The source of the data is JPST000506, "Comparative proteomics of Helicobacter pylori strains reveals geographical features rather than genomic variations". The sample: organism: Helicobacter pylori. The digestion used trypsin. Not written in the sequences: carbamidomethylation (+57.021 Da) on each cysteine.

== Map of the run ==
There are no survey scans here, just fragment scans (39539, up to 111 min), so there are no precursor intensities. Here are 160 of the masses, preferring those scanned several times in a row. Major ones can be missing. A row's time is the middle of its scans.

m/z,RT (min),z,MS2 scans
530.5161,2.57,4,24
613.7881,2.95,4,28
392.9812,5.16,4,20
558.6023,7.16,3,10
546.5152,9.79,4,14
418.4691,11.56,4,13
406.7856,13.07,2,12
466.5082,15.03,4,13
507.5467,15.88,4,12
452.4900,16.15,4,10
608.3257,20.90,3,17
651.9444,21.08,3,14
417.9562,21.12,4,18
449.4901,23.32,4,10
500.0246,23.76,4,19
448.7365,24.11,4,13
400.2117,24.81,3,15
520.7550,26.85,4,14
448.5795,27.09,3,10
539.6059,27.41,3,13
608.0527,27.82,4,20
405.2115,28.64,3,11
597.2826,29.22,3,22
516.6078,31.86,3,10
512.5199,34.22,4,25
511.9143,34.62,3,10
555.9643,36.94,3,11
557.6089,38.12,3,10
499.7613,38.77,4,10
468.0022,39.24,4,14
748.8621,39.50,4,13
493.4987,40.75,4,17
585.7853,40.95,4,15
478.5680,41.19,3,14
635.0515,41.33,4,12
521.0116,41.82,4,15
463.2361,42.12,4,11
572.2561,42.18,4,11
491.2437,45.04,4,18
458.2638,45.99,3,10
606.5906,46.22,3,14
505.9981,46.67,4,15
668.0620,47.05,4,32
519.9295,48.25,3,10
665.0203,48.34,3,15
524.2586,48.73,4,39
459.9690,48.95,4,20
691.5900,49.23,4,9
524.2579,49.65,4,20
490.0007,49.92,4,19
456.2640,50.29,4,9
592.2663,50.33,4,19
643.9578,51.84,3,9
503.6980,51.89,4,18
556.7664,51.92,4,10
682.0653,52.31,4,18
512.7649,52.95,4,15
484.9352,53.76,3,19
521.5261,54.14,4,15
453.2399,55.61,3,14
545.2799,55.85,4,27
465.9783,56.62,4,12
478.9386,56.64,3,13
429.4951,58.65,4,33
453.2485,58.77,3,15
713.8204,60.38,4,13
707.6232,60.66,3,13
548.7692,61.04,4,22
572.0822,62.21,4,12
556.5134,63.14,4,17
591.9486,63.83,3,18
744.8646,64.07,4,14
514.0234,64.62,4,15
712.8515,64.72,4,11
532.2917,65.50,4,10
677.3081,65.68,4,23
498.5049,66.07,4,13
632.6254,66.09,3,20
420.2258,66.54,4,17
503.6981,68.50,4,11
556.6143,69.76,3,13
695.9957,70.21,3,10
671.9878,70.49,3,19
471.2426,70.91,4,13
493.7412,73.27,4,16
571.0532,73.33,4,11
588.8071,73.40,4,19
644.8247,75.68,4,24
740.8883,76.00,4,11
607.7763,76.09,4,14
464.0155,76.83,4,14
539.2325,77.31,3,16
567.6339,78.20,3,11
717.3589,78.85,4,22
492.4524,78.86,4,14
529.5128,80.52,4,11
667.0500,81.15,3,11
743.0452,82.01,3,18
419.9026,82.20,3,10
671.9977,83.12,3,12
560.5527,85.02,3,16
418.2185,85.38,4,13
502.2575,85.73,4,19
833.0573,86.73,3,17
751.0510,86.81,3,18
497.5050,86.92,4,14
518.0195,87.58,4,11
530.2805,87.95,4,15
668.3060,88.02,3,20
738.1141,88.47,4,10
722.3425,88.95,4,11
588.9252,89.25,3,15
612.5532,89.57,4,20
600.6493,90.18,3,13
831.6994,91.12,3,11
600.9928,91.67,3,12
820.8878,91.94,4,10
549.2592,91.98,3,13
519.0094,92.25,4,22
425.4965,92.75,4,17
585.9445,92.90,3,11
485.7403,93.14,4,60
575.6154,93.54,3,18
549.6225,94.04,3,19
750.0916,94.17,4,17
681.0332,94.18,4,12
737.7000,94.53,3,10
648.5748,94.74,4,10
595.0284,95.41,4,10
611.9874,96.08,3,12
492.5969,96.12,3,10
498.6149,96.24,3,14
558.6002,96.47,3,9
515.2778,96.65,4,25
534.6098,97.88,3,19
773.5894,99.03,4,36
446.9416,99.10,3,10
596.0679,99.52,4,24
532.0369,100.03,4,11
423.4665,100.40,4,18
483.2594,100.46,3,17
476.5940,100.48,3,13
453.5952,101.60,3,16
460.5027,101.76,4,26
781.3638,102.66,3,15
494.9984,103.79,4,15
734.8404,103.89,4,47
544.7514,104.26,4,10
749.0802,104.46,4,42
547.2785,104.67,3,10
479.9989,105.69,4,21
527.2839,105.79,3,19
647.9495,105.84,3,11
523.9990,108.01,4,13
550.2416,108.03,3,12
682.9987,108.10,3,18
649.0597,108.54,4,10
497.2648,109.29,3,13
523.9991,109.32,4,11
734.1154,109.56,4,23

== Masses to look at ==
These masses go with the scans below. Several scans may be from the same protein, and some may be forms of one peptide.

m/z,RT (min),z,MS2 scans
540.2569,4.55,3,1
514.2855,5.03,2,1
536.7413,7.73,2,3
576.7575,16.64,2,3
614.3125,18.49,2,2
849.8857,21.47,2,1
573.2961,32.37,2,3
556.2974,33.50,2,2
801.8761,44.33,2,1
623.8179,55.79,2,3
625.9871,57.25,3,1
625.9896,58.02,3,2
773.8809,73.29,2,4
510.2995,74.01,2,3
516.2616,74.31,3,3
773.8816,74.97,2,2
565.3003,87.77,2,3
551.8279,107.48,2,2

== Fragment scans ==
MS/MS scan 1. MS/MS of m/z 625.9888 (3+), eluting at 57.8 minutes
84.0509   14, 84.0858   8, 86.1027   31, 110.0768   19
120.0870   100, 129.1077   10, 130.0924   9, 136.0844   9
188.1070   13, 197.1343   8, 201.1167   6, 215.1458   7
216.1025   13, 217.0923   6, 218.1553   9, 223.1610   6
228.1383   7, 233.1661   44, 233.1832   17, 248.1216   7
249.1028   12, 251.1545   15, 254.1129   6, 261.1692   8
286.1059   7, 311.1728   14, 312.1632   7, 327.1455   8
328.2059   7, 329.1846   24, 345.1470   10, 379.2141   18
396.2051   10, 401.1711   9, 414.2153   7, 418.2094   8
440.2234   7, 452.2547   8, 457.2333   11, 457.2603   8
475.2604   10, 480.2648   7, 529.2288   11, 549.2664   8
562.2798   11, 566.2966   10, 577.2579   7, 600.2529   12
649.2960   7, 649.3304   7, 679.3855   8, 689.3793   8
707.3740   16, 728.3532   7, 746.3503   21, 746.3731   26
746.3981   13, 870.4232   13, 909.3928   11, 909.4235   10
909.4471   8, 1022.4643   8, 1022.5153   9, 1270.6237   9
Fragment annotation: {"a1": 120.09, "y1-NH3": 130.09, "y2-NH3": 201.12, "y2": 218.16, "a2": 233.17, "b2": 261.17, "y3-H2O": 328.21, "y3-NH3": 329.18, "int. SEQ": 345.15, "int. LQH": 379.21, "int. PSSE": 401.17, "int. HLY": 414.22, "y4-H2O": 457.23, "y4": 475.26, "int. TLQH": 480.26, "int. PSSEQ": 529.23, "y5": 562.28, "y6": 649.33, "y7-H2O": 728.35, "y7": 746.37, "y8": 909.42, "y9": 1022.52, "y11-NH3": 1270.62}
Call: FLNTLQHLYPSSEQAK
Confidence: very high
Runners-up: none
From: Tetratricopeptide repeat protein (EGM89_04610, A0AB74KSG5)

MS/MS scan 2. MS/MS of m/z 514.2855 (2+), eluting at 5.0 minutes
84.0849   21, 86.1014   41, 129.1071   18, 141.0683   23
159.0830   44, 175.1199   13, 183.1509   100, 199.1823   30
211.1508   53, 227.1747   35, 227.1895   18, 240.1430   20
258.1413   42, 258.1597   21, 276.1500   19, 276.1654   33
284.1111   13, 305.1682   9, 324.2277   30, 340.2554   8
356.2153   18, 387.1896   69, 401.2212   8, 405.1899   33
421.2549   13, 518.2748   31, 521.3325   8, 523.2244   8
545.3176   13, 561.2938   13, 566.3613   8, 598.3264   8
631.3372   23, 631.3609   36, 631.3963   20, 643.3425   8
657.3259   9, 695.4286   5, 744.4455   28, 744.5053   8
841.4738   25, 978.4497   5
Fragment annotation: {"y2-H2O": 258.14, "y2": 276.15, "b3": 284.11, "int. PIL": 324.23, "int. ILL": 340.26, "int. LLE": 356.22, "y3-H2O": 387.19, "y3": 405.19, "y7++": 421.25, "y4": 518.27, "y5": 631.36, "y6": 744.45, "y7": 841.47}
Call: DAPILLEEK
Confidence: very high
Runners-up: none
From: a variant or close relative of Membrane protein (AA973_01900, A0A1A9H839)

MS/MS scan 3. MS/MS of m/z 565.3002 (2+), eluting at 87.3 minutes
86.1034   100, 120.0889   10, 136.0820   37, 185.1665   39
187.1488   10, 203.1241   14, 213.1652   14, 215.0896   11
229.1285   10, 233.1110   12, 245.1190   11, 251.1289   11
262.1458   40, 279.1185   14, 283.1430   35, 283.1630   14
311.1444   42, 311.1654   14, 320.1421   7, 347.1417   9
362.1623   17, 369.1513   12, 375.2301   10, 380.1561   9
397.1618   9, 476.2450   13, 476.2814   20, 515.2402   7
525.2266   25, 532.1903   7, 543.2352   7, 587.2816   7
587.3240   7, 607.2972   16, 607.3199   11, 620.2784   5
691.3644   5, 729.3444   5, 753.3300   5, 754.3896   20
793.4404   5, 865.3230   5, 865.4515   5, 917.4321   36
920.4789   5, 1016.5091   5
Fragment annotation: {"a2": 185.17, "b2": 213.17, "y2-NH3": 245.12, "y2": 262.15, "y3": 375.23, "y4": 476.28, "int. YFMT": 543.24, "y5": 607.32, "y6": 754.39, "y7": 917.43, "y8": 1016.51}
Call: IVYFMTIDK
Confidence: very high
Runners-up: none
From: 3-hydroxyacyl-[acyl-carrier-protein] dehydratase FabZ (fabZ, O25928)

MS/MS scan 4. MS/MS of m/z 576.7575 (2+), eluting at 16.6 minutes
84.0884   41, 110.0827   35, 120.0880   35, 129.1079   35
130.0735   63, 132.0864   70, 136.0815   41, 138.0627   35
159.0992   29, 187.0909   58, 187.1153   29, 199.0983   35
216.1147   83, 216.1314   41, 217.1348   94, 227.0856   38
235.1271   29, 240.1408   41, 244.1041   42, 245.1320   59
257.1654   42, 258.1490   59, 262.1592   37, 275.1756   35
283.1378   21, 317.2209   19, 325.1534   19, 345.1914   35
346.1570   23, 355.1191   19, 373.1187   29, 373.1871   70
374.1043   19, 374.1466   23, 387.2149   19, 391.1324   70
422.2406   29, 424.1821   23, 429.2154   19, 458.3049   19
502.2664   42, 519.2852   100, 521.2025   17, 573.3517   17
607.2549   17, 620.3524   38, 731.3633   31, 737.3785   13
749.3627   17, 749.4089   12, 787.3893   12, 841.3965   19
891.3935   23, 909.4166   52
Fragment annotation: {"a2": 216.11, "b2": 244.10, "y2-H2O": 257.17, "y2-NH3": 258.15, "y2": 275.18, "int. CET-H2O": 373.12, "int. PFQ": 373.19, "int. CET": 391.13, "y3": 422.24, "y4-NH3": 502.27, "y4": 519.29, "y5": 620.35, "y6-H2O": 731.36, "y6": 749.36, "y7-H2O": 891.39, "y7": 909.42}
Call: GWCETPFQK
Confidence: very high
Runners-up: none
From: Putative inner membrane protein (BCM300_01360, A0A1V3AKG3)

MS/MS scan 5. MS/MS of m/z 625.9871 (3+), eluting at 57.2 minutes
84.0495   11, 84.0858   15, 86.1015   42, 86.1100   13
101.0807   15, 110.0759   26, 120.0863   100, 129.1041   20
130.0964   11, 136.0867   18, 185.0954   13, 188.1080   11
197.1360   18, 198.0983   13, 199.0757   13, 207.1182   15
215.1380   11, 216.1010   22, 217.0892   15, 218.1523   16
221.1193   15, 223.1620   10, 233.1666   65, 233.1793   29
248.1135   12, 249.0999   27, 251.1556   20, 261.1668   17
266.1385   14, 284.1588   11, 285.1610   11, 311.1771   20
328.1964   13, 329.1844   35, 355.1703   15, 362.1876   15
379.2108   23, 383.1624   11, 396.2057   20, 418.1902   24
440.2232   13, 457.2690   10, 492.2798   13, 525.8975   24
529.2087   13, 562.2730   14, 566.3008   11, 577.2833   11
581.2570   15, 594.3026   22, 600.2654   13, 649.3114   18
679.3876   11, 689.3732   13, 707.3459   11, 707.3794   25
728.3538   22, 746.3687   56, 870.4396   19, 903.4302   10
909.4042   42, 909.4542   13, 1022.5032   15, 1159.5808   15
Same precursor as scan 1. Recurring here: that scan's b2, y2, y5, y7 and y9.
Fragment annotation: {"y1-H2O": 129.10, "y2": 218.15, "a2": 233.17, "b2": 261.17, "y3-H2O": 328.20, "y3-NH3": 329.18, "int. LQH": 379.21, "y5": 562.27, "int. PSSEQA": 600.27, "y6": 649.31, "y7-H2O": 728.35, "y7": 746.37, "y8": 909.45, "y9": 1022.50, "y10": 1159.58}
Call: FLNTLQHLYPSSEQAK
Confidence: very high
Runners-up: none
From: Tetratricopeptide repeat protein (EGM89_04610, A0AB74KSG5)

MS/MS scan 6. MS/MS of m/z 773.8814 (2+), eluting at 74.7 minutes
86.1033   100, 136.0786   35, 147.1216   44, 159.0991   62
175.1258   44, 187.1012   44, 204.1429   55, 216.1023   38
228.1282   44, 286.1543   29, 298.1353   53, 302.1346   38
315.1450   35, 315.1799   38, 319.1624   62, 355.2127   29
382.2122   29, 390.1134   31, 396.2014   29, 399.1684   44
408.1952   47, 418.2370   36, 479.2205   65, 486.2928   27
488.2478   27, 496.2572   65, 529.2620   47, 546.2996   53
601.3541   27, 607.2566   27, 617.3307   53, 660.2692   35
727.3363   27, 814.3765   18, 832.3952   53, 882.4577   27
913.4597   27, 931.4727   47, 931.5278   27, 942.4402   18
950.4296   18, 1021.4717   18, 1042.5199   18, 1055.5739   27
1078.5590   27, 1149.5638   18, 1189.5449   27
Fragment annotation: {"y2-NH3": 187.10, "y2": 204.14, "int. GGT": 216.10, "y3-NH3": 302.13, "y3": 319.16, "y9-NH3++": 408.20, "y4": 418.24, "b4": 488.25, "y5-NH3": 529.26, "y5": 546.30, "y6": 617.33, "y9-H2O": 814.38, "y9": 832.40, "b9-NH3": 913.46, "y10": 931.47, "y11-NH3": 1042.52}
Call: GMIWQVGGTAQVDGK
Confidence: very high
Runners-up: none
From: 3-hydroxyacyl-[acyl-carrier-protein] dehydratase FabZ (fabZ, O25928)

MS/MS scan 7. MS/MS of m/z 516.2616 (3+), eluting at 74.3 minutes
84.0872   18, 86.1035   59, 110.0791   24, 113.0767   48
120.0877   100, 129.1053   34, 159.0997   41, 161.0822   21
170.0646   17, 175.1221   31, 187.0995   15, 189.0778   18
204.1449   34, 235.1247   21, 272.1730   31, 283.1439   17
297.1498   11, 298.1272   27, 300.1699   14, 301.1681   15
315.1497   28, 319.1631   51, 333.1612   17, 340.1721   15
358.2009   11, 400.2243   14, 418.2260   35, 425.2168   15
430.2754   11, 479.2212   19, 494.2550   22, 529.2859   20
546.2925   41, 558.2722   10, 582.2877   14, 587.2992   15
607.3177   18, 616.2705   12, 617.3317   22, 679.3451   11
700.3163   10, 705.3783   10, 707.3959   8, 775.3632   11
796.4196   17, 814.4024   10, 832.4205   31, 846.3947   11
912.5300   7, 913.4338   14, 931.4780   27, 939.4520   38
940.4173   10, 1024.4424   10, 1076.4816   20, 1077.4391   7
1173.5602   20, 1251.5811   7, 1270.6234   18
The same neutral mass as scan 6, at another charge and at about the same time. The peaks in common include scan 6's y3, y4, y5, y6 and y10.
Fragment annotation: {"y1-H2O": 129.11, "y6-H2O++": 300.17, "y3": 319.16, "y4-H2O": 400.22, "y4": 418.23, "y5": 546.29, "y6": 617.33, "y9-H2O": 814.40, "y9": 832.42, "b9-NH3": 913.43, "y10": 931.48}
Call: GMIWQVGGTAQVDGK
Confidence: high
Runners-up: none
From: 3-hydroxyacyl-[acyl-carrier-protein] dehydratase FabZ (fabZ, O25928)

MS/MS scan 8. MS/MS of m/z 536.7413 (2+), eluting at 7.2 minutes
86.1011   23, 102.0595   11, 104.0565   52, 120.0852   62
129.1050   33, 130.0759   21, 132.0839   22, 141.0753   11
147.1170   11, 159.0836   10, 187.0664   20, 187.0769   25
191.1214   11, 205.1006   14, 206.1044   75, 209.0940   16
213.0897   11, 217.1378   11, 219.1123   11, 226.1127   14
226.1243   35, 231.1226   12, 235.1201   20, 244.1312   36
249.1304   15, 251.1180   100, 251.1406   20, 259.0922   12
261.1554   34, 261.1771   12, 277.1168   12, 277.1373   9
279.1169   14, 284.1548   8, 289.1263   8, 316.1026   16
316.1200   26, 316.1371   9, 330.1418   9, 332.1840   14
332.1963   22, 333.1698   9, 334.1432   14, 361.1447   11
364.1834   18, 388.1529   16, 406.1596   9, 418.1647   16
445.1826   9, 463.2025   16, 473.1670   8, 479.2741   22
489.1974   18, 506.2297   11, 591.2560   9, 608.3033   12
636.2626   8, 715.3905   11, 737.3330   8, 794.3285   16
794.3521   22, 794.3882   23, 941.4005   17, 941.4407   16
Fragment annotation: {"a1": 104.06, "y1-H2O": 129.11, "y1": 147.12, "y2-NH3": 244.13, "a2": 251.12, "y2": 261.16, "b2": 279.12, "int. GEE": 316.12, "y3": 332.20, "int. FGE": 334.14, "int. EEF-H2O": 388.15, "int. EEF": 406.16, "y4": 479.27, "y5-NH3": 591.26, "y5": 608.30, "y6": 737.33, "b7-H2O": 794.33, "y7": 794.35, "y8": 941.44}
Call: MFGEEFANK
Confidence: very high
Runners-up: none
From: Putative inner membrane protein (BCM300_01360, A0A1V3AKG3)

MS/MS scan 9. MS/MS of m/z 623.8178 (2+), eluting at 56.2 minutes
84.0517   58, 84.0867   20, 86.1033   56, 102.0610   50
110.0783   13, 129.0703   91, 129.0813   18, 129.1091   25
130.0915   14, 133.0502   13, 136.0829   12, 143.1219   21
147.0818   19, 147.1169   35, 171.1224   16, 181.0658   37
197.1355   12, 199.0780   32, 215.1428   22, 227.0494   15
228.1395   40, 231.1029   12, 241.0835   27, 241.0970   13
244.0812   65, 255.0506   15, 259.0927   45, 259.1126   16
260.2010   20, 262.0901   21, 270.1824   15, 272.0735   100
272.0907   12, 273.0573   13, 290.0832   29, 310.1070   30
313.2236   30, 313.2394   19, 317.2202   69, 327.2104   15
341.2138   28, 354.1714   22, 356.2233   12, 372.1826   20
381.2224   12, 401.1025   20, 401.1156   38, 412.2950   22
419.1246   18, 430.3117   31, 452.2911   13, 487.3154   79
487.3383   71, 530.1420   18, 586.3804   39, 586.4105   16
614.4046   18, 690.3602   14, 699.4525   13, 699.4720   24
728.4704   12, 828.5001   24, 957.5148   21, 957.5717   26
Fragment annotation: {"y1-NH3": 130.09, "y1": 147.12, "int. GLG": 228.14, "y2": 260.20, "a2": 262.09, "int. LVG": 270.18, "b2-H2O": 272.07, "b2": 290.08, "y3": 317.22, "int. VGLG": 327.21, "int. EEL-H2O": 354.17, "int. EEL": 372.18, "b3-H2O": 401.12, "y4-H2O": 412.30, "b3": 419.12, "y4": 430.31, "y5": 487.32, "b4-H2O": 530.14, "y6": 586.38, "y7": 699.47, "y8": 828.50, "y9": 957.57}
Call: ECEELVGLGIK
Confidence: very high
Runners-up: none
From: Delta-aminolevulinic acid dehydratase (hemB, Q9ZMR8)

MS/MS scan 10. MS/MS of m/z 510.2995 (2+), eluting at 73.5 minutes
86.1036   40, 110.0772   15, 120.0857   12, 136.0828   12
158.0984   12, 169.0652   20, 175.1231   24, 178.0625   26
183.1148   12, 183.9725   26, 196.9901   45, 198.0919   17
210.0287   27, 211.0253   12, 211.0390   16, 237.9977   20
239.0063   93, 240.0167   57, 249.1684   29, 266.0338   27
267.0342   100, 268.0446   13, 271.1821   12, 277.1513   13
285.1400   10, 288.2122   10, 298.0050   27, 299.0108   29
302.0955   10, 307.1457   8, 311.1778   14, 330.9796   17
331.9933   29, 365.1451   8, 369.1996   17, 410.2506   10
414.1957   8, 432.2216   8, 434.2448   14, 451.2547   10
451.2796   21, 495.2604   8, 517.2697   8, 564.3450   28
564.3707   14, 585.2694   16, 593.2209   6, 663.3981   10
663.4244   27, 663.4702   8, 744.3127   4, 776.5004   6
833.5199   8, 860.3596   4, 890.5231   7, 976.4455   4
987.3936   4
Fragment annotation: {"y1-NH3": 158.10, "b2-H2O": 169.07, "y1": 175.12, "y2-NH3": 271.18, "y2": 288.21, "y3-NH3": 434.24, "y3": 451.25, "y4": 564.35, "y5": 663.42, "y6": 776.50, "y7": 833.52, "y8": 890.52}
Call: EGGLVIYLR
Confidence: very high
Runners-up: none
From: GTP cyclohydrolase-2 (ribA, O08315)

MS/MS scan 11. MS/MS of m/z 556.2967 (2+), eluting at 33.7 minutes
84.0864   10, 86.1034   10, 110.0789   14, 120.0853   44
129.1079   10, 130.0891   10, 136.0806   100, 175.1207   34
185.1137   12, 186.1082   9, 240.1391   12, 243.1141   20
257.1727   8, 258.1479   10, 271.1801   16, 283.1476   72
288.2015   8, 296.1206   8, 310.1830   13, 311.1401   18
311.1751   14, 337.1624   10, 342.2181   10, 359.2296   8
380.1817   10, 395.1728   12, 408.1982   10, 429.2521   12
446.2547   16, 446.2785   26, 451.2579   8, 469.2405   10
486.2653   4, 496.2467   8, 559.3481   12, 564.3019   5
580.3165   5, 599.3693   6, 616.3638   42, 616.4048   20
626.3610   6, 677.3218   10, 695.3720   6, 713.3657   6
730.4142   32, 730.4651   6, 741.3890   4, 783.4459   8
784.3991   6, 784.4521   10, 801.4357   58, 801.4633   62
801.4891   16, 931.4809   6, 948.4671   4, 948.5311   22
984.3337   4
Fragment annotation: {"a1": 136.08, "y1": 175.12, "int. GIS": 258.15, "y2-NH3": 271.18, "a2": 283.15, "y2": 288.20, "b2": 311.14, "y3-NH3": 342.22, "y3": 359.23, "y4-NH3": 429.25, "y4": 446.28, "y5": 559.35, "y6-NH3": 599.37, "y6": 616.36, "y7-NH3": 713.37, "y7": 730.41, "y8-H2O": 783.45, "y8-NH3": 784.45, "y8": 801.46, "y9-NH3": 931.48, "y9": 948.53}
Call: YFANGISALR
Confidence: very high
Runners-up: none
From: Membrane protein (AA973_01900, A0A1A9H839)

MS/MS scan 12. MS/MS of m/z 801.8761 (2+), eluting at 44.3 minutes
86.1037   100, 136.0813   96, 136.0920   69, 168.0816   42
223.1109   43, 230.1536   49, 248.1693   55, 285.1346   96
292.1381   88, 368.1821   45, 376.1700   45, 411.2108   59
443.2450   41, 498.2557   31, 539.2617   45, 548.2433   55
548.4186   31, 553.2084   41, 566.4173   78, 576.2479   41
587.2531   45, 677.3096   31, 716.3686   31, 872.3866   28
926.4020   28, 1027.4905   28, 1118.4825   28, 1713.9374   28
Fragment annotation: {"y2-H2O": 230.15, "y2": 248.17, "b3": 292.14, "y4": 498.26, "b5": 576.25, "b6": 677.31, "y9": 1027.49}
Call: AGYFHTPIMSYSTK
Confidence: high
Runners-up: none
From: Delta-aminolevulinic acid dehydratase (hemB, Q9ZMR8)

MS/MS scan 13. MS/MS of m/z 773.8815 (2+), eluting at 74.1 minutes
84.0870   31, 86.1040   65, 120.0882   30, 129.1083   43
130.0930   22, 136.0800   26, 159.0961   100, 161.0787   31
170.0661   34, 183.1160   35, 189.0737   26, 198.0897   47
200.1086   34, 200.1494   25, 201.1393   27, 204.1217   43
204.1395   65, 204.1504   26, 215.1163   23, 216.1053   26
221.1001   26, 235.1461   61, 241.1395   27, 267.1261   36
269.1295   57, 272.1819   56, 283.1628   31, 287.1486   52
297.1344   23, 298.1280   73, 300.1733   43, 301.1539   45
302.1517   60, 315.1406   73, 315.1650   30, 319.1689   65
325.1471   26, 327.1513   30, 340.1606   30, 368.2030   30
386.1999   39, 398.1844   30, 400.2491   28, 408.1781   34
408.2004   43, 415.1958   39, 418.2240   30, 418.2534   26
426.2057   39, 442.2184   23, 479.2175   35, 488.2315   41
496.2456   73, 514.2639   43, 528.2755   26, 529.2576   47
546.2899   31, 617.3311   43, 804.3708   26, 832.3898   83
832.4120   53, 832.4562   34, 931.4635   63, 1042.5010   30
Same precursor as scan 6. Recurring here: scan 6's y2, y3, y5, y6, y9 and y10.
Fragment annotation: {"a2": 161.08, "b2": 189.07, "y2": 204.14, "y3-H2O": 301.15, "b3": 302.15, "int. VGGT": 315.17, "y3": 319.17, "y9-NH3++": 408.20, "y4": 418.22, "b4": 488.23, "y5-H2O": 528.28, "y5-NH3": 529.26, "y5": 546.29, "y6": 617.33, "y9": 832.41, "y10": 931.46, "y11-NH3": 1042.50}
Call: GMIWQVGGTAQVDGK
Confidence: very high
Runners-up: none
From: 3-hydroxyacyl-[acyl-carrier-protein] dehydratase FabZ (fabZ, O25928)

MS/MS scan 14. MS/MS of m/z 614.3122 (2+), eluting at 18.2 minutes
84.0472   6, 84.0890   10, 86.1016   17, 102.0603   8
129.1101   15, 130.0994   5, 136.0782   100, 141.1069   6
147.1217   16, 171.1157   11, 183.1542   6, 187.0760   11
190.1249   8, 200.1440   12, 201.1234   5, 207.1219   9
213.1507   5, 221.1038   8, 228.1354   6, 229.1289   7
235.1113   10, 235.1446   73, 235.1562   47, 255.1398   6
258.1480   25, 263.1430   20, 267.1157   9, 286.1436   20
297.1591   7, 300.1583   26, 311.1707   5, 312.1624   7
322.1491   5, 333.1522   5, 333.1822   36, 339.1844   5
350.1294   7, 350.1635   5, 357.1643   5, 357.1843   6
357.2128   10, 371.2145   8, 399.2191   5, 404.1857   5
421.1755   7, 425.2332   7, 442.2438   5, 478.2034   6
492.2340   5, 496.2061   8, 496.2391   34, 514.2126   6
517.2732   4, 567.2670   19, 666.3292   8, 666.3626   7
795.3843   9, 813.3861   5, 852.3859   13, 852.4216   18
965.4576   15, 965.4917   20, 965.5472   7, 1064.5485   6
Fragment annotation: {"Imm-E-H2O": 84.05, "Imm-Y": 136.08, "int. LG": 171.12, "int. AY": 235.11, "a2": 235.14, "y2-H2O": 258.15, "b2": 263.14, "int. GEV": 286.14, "int. LGE": 300.16, "y3": 333.18, "int. YGE": 350.13, "int. VLGE": 399.22, "int. AYGE": 421.18, "y4": 496.24, "y5": 567.27, "y6": 666.33, "y7": 795.38, "y8": 852.42, "y9": 965.49, "y10": 1064.55}
Call: YVLGEVAYGEK
Confidence: very high
Runners-up: none
From: Tetratricopeptide repeat protein (EGM89_04610, A0AB74KSG5)

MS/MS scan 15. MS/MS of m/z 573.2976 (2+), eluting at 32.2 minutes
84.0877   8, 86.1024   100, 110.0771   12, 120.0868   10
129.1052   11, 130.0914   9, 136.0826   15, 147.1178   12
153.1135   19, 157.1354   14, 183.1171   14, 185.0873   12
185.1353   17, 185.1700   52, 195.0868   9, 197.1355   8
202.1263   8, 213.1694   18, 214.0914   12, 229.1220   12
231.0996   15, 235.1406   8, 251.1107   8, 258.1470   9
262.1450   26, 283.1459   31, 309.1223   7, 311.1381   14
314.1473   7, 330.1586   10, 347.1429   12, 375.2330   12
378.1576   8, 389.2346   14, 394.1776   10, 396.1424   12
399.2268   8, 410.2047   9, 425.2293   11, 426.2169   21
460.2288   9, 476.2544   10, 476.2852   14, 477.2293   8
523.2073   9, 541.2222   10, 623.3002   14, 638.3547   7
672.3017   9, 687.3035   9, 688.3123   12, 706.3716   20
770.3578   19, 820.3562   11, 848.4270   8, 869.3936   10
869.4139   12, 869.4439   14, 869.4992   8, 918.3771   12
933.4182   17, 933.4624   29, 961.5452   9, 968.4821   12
Against scan 3, this peptide measures about 15.99 Da heavier. The peaks in common include that scan's b2, y2, y3 and y4. Moved by the same mass: scan 3's y5 to 623.30, y7 to 933.42.
Fragment annotation: {"y1-H2O": 129.11, "y1-NH3": 130.09, "y1": 147.12, "a2": 185.17, "b2": 213.17, "y2": 262.15, "y3": 375.23, "y4": 476.29, "y5": 623.30, "y6": 770.36, "y7": 933.42}
Call: IVYFM(+15.99)TIDK
Confidence: very high
Runners-up: none
From: 3-hydroxyacyl-[acyl-carrier-protein] dehydratase FabZ (fabZ, O25928)

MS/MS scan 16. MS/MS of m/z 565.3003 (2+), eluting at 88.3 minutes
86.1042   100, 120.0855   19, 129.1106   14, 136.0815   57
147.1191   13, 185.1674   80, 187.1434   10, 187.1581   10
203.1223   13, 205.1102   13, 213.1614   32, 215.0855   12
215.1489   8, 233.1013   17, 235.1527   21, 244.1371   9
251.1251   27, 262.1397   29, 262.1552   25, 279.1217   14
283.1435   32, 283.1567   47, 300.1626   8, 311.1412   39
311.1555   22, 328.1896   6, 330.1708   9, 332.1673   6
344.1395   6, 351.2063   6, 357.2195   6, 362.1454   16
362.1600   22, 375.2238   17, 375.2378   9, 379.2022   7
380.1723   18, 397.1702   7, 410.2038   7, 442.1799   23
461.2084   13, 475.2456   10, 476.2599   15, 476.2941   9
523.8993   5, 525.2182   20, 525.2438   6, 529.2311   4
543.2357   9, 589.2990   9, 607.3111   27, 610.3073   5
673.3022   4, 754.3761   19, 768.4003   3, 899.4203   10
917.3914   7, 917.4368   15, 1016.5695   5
Same precursor as scan 3. The peaks in common include scan 3's b2, y2, y3, y5, y6 and y7.
Fragment annotation: {"a2": 185.17, "b2": 213.16, "y2": 262.14, "int. TID": 330.17, "y3-H2O": 357.22, "y3": 375.22, "int. VYF": 410.20, "int. YFM": 442.18, "int. MTID": 461.21, "y4": 476.26, "y5-H2O": 589.30, "y5": 607.31, "y6": 754.38, "y7-H2O": 899.42, "y7": 917.44}
Call: IVYFMTIDK
Confidence: very high
Runners-up: none
From: 3-hydroxyacyl-[acyl-carrier-protein] dehydratase FabZ (fabZ, O25928)

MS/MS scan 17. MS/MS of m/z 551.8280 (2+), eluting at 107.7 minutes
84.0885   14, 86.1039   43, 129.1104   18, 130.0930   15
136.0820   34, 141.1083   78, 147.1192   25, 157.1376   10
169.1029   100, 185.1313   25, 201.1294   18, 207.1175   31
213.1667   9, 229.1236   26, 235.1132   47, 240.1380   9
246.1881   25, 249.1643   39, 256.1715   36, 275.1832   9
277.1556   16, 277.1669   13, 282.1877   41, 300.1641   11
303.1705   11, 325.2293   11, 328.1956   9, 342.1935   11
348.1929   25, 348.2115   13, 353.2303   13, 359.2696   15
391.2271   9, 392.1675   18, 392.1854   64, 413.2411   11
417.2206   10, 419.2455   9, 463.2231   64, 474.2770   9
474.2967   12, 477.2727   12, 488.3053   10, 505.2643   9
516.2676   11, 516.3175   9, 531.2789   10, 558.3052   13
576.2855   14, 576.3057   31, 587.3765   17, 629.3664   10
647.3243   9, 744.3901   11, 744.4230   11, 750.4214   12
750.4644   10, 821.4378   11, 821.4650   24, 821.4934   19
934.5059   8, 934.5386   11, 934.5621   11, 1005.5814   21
Fragment annotation: {"b2": 169.10, "y2": 246.19, "b3": 282.19, "a4": 325.23, "int. LAY": 348.19, "b4": 353.23, "y3": 359.27, "int. YLD": 392.19, "int. AYLD": 463.22, "y4": 474.30, "int. YLDI": 505.26, "b5": 516.27, "y5": 587.38, "b6": 629.37, "b7": 744.39, "y6": 750.42, "y7": 821.47, "y8": 934.56, "y9": 1005.58}
Call: PALAYLDIVK
Confidence: very high
Runners-up: none
From: Delta-aminolevulinic acid dehydratase (hemB, Q9ZMR8)

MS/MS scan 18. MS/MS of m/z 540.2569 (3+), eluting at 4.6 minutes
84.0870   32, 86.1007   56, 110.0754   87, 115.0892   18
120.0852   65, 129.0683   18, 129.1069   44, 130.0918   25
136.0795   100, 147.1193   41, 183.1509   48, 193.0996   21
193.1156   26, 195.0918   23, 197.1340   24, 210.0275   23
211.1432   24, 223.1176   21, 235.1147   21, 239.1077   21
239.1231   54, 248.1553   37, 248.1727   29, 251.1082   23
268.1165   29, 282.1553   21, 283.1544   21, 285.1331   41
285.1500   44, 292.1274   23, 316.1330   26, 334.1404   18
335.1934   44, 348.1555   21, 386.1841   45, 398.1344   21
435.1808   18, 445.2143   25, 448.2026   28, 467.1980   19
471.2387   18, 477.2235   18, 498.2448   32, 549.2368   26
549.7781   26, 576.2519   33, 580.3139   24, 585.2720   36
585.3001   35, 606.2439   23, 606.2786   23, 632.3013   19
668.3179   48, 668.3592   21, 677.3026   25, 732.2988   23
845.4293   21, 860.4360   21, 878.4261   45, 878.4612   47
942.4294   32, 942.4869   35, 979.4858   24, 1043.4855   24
Relative to scan 12, the neutral mass is about 16.01 Da heavier. Shared peaks include scan 12's b5, b6 and y4. Moved by the same mass: that scan's y9 to 1043.49.
Fragment annotation: {"b2": 129.07, "y2": 248.16, "b3": 292.13, "y3": 335.19, "y4": 498.24, "b5": 576.25, "y5": 585.30, "y6-CH4SO": 668.32, "b6": 677.30, "y6": 732.30, "y7": 845.43, "y8-CH4SO": 878.46, "y8": 942.49, "y9": 1043.49}
Call: AGYFHTPIM(+15.99)SYSTK
Confidence: very high
Runners-up: none
From: Delta-aminolevulinic acid dehydratase (hemB, Q9ZMR8)

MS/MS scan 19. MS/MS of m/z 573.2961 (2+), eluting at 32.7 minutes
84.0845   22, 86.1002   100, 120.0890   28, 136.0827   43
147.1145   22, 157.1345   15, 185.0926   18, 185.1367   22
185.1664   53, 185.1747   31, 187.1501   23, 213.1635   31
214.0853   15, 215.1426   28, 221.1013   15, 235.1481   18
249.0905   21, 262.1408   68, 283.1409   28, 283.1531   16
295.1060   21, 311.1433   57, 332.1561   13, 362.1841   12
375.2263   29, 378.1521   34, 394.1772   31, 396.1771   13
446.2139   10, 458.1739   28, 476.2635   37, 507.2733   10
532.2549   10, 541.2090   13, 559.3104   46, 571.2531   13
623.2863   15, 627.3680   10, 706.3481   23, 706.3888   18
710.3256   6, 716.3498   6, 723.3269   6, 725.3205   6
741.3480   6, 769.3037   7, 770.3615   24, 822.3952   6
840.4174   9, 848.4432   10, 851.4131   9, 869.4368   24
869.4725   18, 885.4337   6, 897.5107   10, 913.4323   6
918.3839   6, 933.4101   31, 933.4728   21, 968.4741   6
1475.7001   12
The same precursor as scan 15. Shared peaks include scan 15's b2, y1, y2, y3, y5, y6 and y7.
Fragment annotation: {"y1": 147.11, "a2": 185.17, "b2": 213.16, "y2": 262.14, "y3": 375.23, "int. YFM(+15.99)": 458.17, "y4": 476.26, "y5-CH4SO": 559.31, "y5": 623.29, "y6": 770.36, "y7-CH4SO": 869.44, "y7": 933.41}
Call: IVYFM(+15.99)TIDK
Confidence: very high
Runners-up: none
From: 3-hydroxyacyl-[acyl-carrier-protein] dehydratase FabZ (fabZ, O25928)

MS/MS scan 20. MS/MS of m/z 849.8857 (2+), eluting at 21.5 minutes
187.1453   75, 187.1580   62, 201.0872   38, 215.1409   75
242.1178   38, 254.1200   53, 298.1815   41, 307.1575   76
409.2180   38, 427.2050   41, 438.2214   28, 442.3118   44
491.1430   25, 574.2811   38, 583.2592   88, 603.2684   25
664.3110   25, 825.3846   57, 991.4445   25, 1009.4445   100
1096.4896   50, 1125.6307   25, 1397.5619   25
Fragment annotation: {"a2": 187.15, "int. AE": 201.09, "b2": 215.14, "int. PSI": 298.18, "int. PSIEF": 574.28, "y4": 583.26, "y6": 825.38, "y8-H2O": 991.44, "y8": 1009.44, "y9": 1096.49}
Call: TISTAESPSIEFECK
Confidence: high
Runners-up: none
From: AAA family ATPase (AM496_00015, A0ABD4B939)

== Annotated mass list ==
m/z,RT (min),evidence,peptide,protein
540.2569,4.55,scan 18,AGYFHTPIM(+15.99)SYSTK,hemB
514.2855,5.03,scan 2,DAPILLEEK,a variant or close relative of Membrane protein (A0A1A9H839)
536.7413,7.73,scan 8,MFGEEFANK,Putative inner membrane protein (A0A1V3AKG3)
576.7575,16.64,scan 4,GWCETPFQK,Putative inner membrane protein (A0A1V3AKG3)
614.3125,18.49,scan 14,YVLGEVAYGEK,Tetratricopeptide repeat protein (A0AB74KSG5)
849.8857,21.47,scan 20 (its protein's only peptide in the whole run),TISTAESPSIEFECK,AAA family ATPase (A0ABD4B939) (rests on one peptide)
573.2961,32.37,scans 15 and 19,IVYFM(+15.99)TIDK,fabZ
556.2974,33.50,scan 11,YFANGISALR,Membrane protein (A0A1A9H839)
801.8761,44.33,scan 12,AGYFHTPIMSYSTK,hemB
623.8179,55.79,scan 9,ECEELVGLGIK,hemB
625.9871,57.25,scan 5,FLNTLQHLYPSSEQAK,Tetratricopeptide repeat protein (A0AB74KSG5)
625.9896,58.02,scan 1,FLNTLQHLYPSSEQAK,Tetratricopeptide repeat protein (A0AB74KSG5)
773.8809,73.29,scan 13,GMIWQVGGTAQVDGK,fabZ
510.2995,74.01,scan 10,EGGLVIYLR,ribA
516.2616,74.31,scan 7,GMIWQVGGTAQVDGK,fabZ
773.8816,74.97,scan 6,GMIWQVGGTAQVDGK,fabZ
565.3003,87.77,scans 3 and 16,IVYFMTIDK,fabZ
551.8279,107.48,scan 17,PALAYLDIVK,hemB

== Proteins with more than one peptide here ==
- Scans 1, 5 and 14: 2 peptides of Tetratricopeptide repeat protein (EGM89_04610, A0AB74KSG5). These scans cover residues 244-254 and 299-314 of its 331 residues.
- Scans 2 and 11: 2 peptides of Membrane protein (AA973_01900, A0A1A9H839) or of its close relatives.
- Scans 3, 6, 7, 13, 15, 16 and 19: 2 peptides of 3-hydroxyacyl-[acyl-carrier-protein] dehydratase FabZ (fabZ, O25928). These scans cover residues 98-106 and 130-144 of its 159 residues.
- Scans 4 and 8: 2 peptides of Putative inner membrane protein (BCM300_01360, A0A1V3AKG3). These scans cover residues 36-44 and 81-89 of its 145 residues.
- Scans 9, 12, 17 and 18: 3 peptides of Delta-aminolevulinic acid dehydratase (hemB, Q9ZMR8). These scans cover residues 62-72, 180-193 and 247-256 of its 323 residues.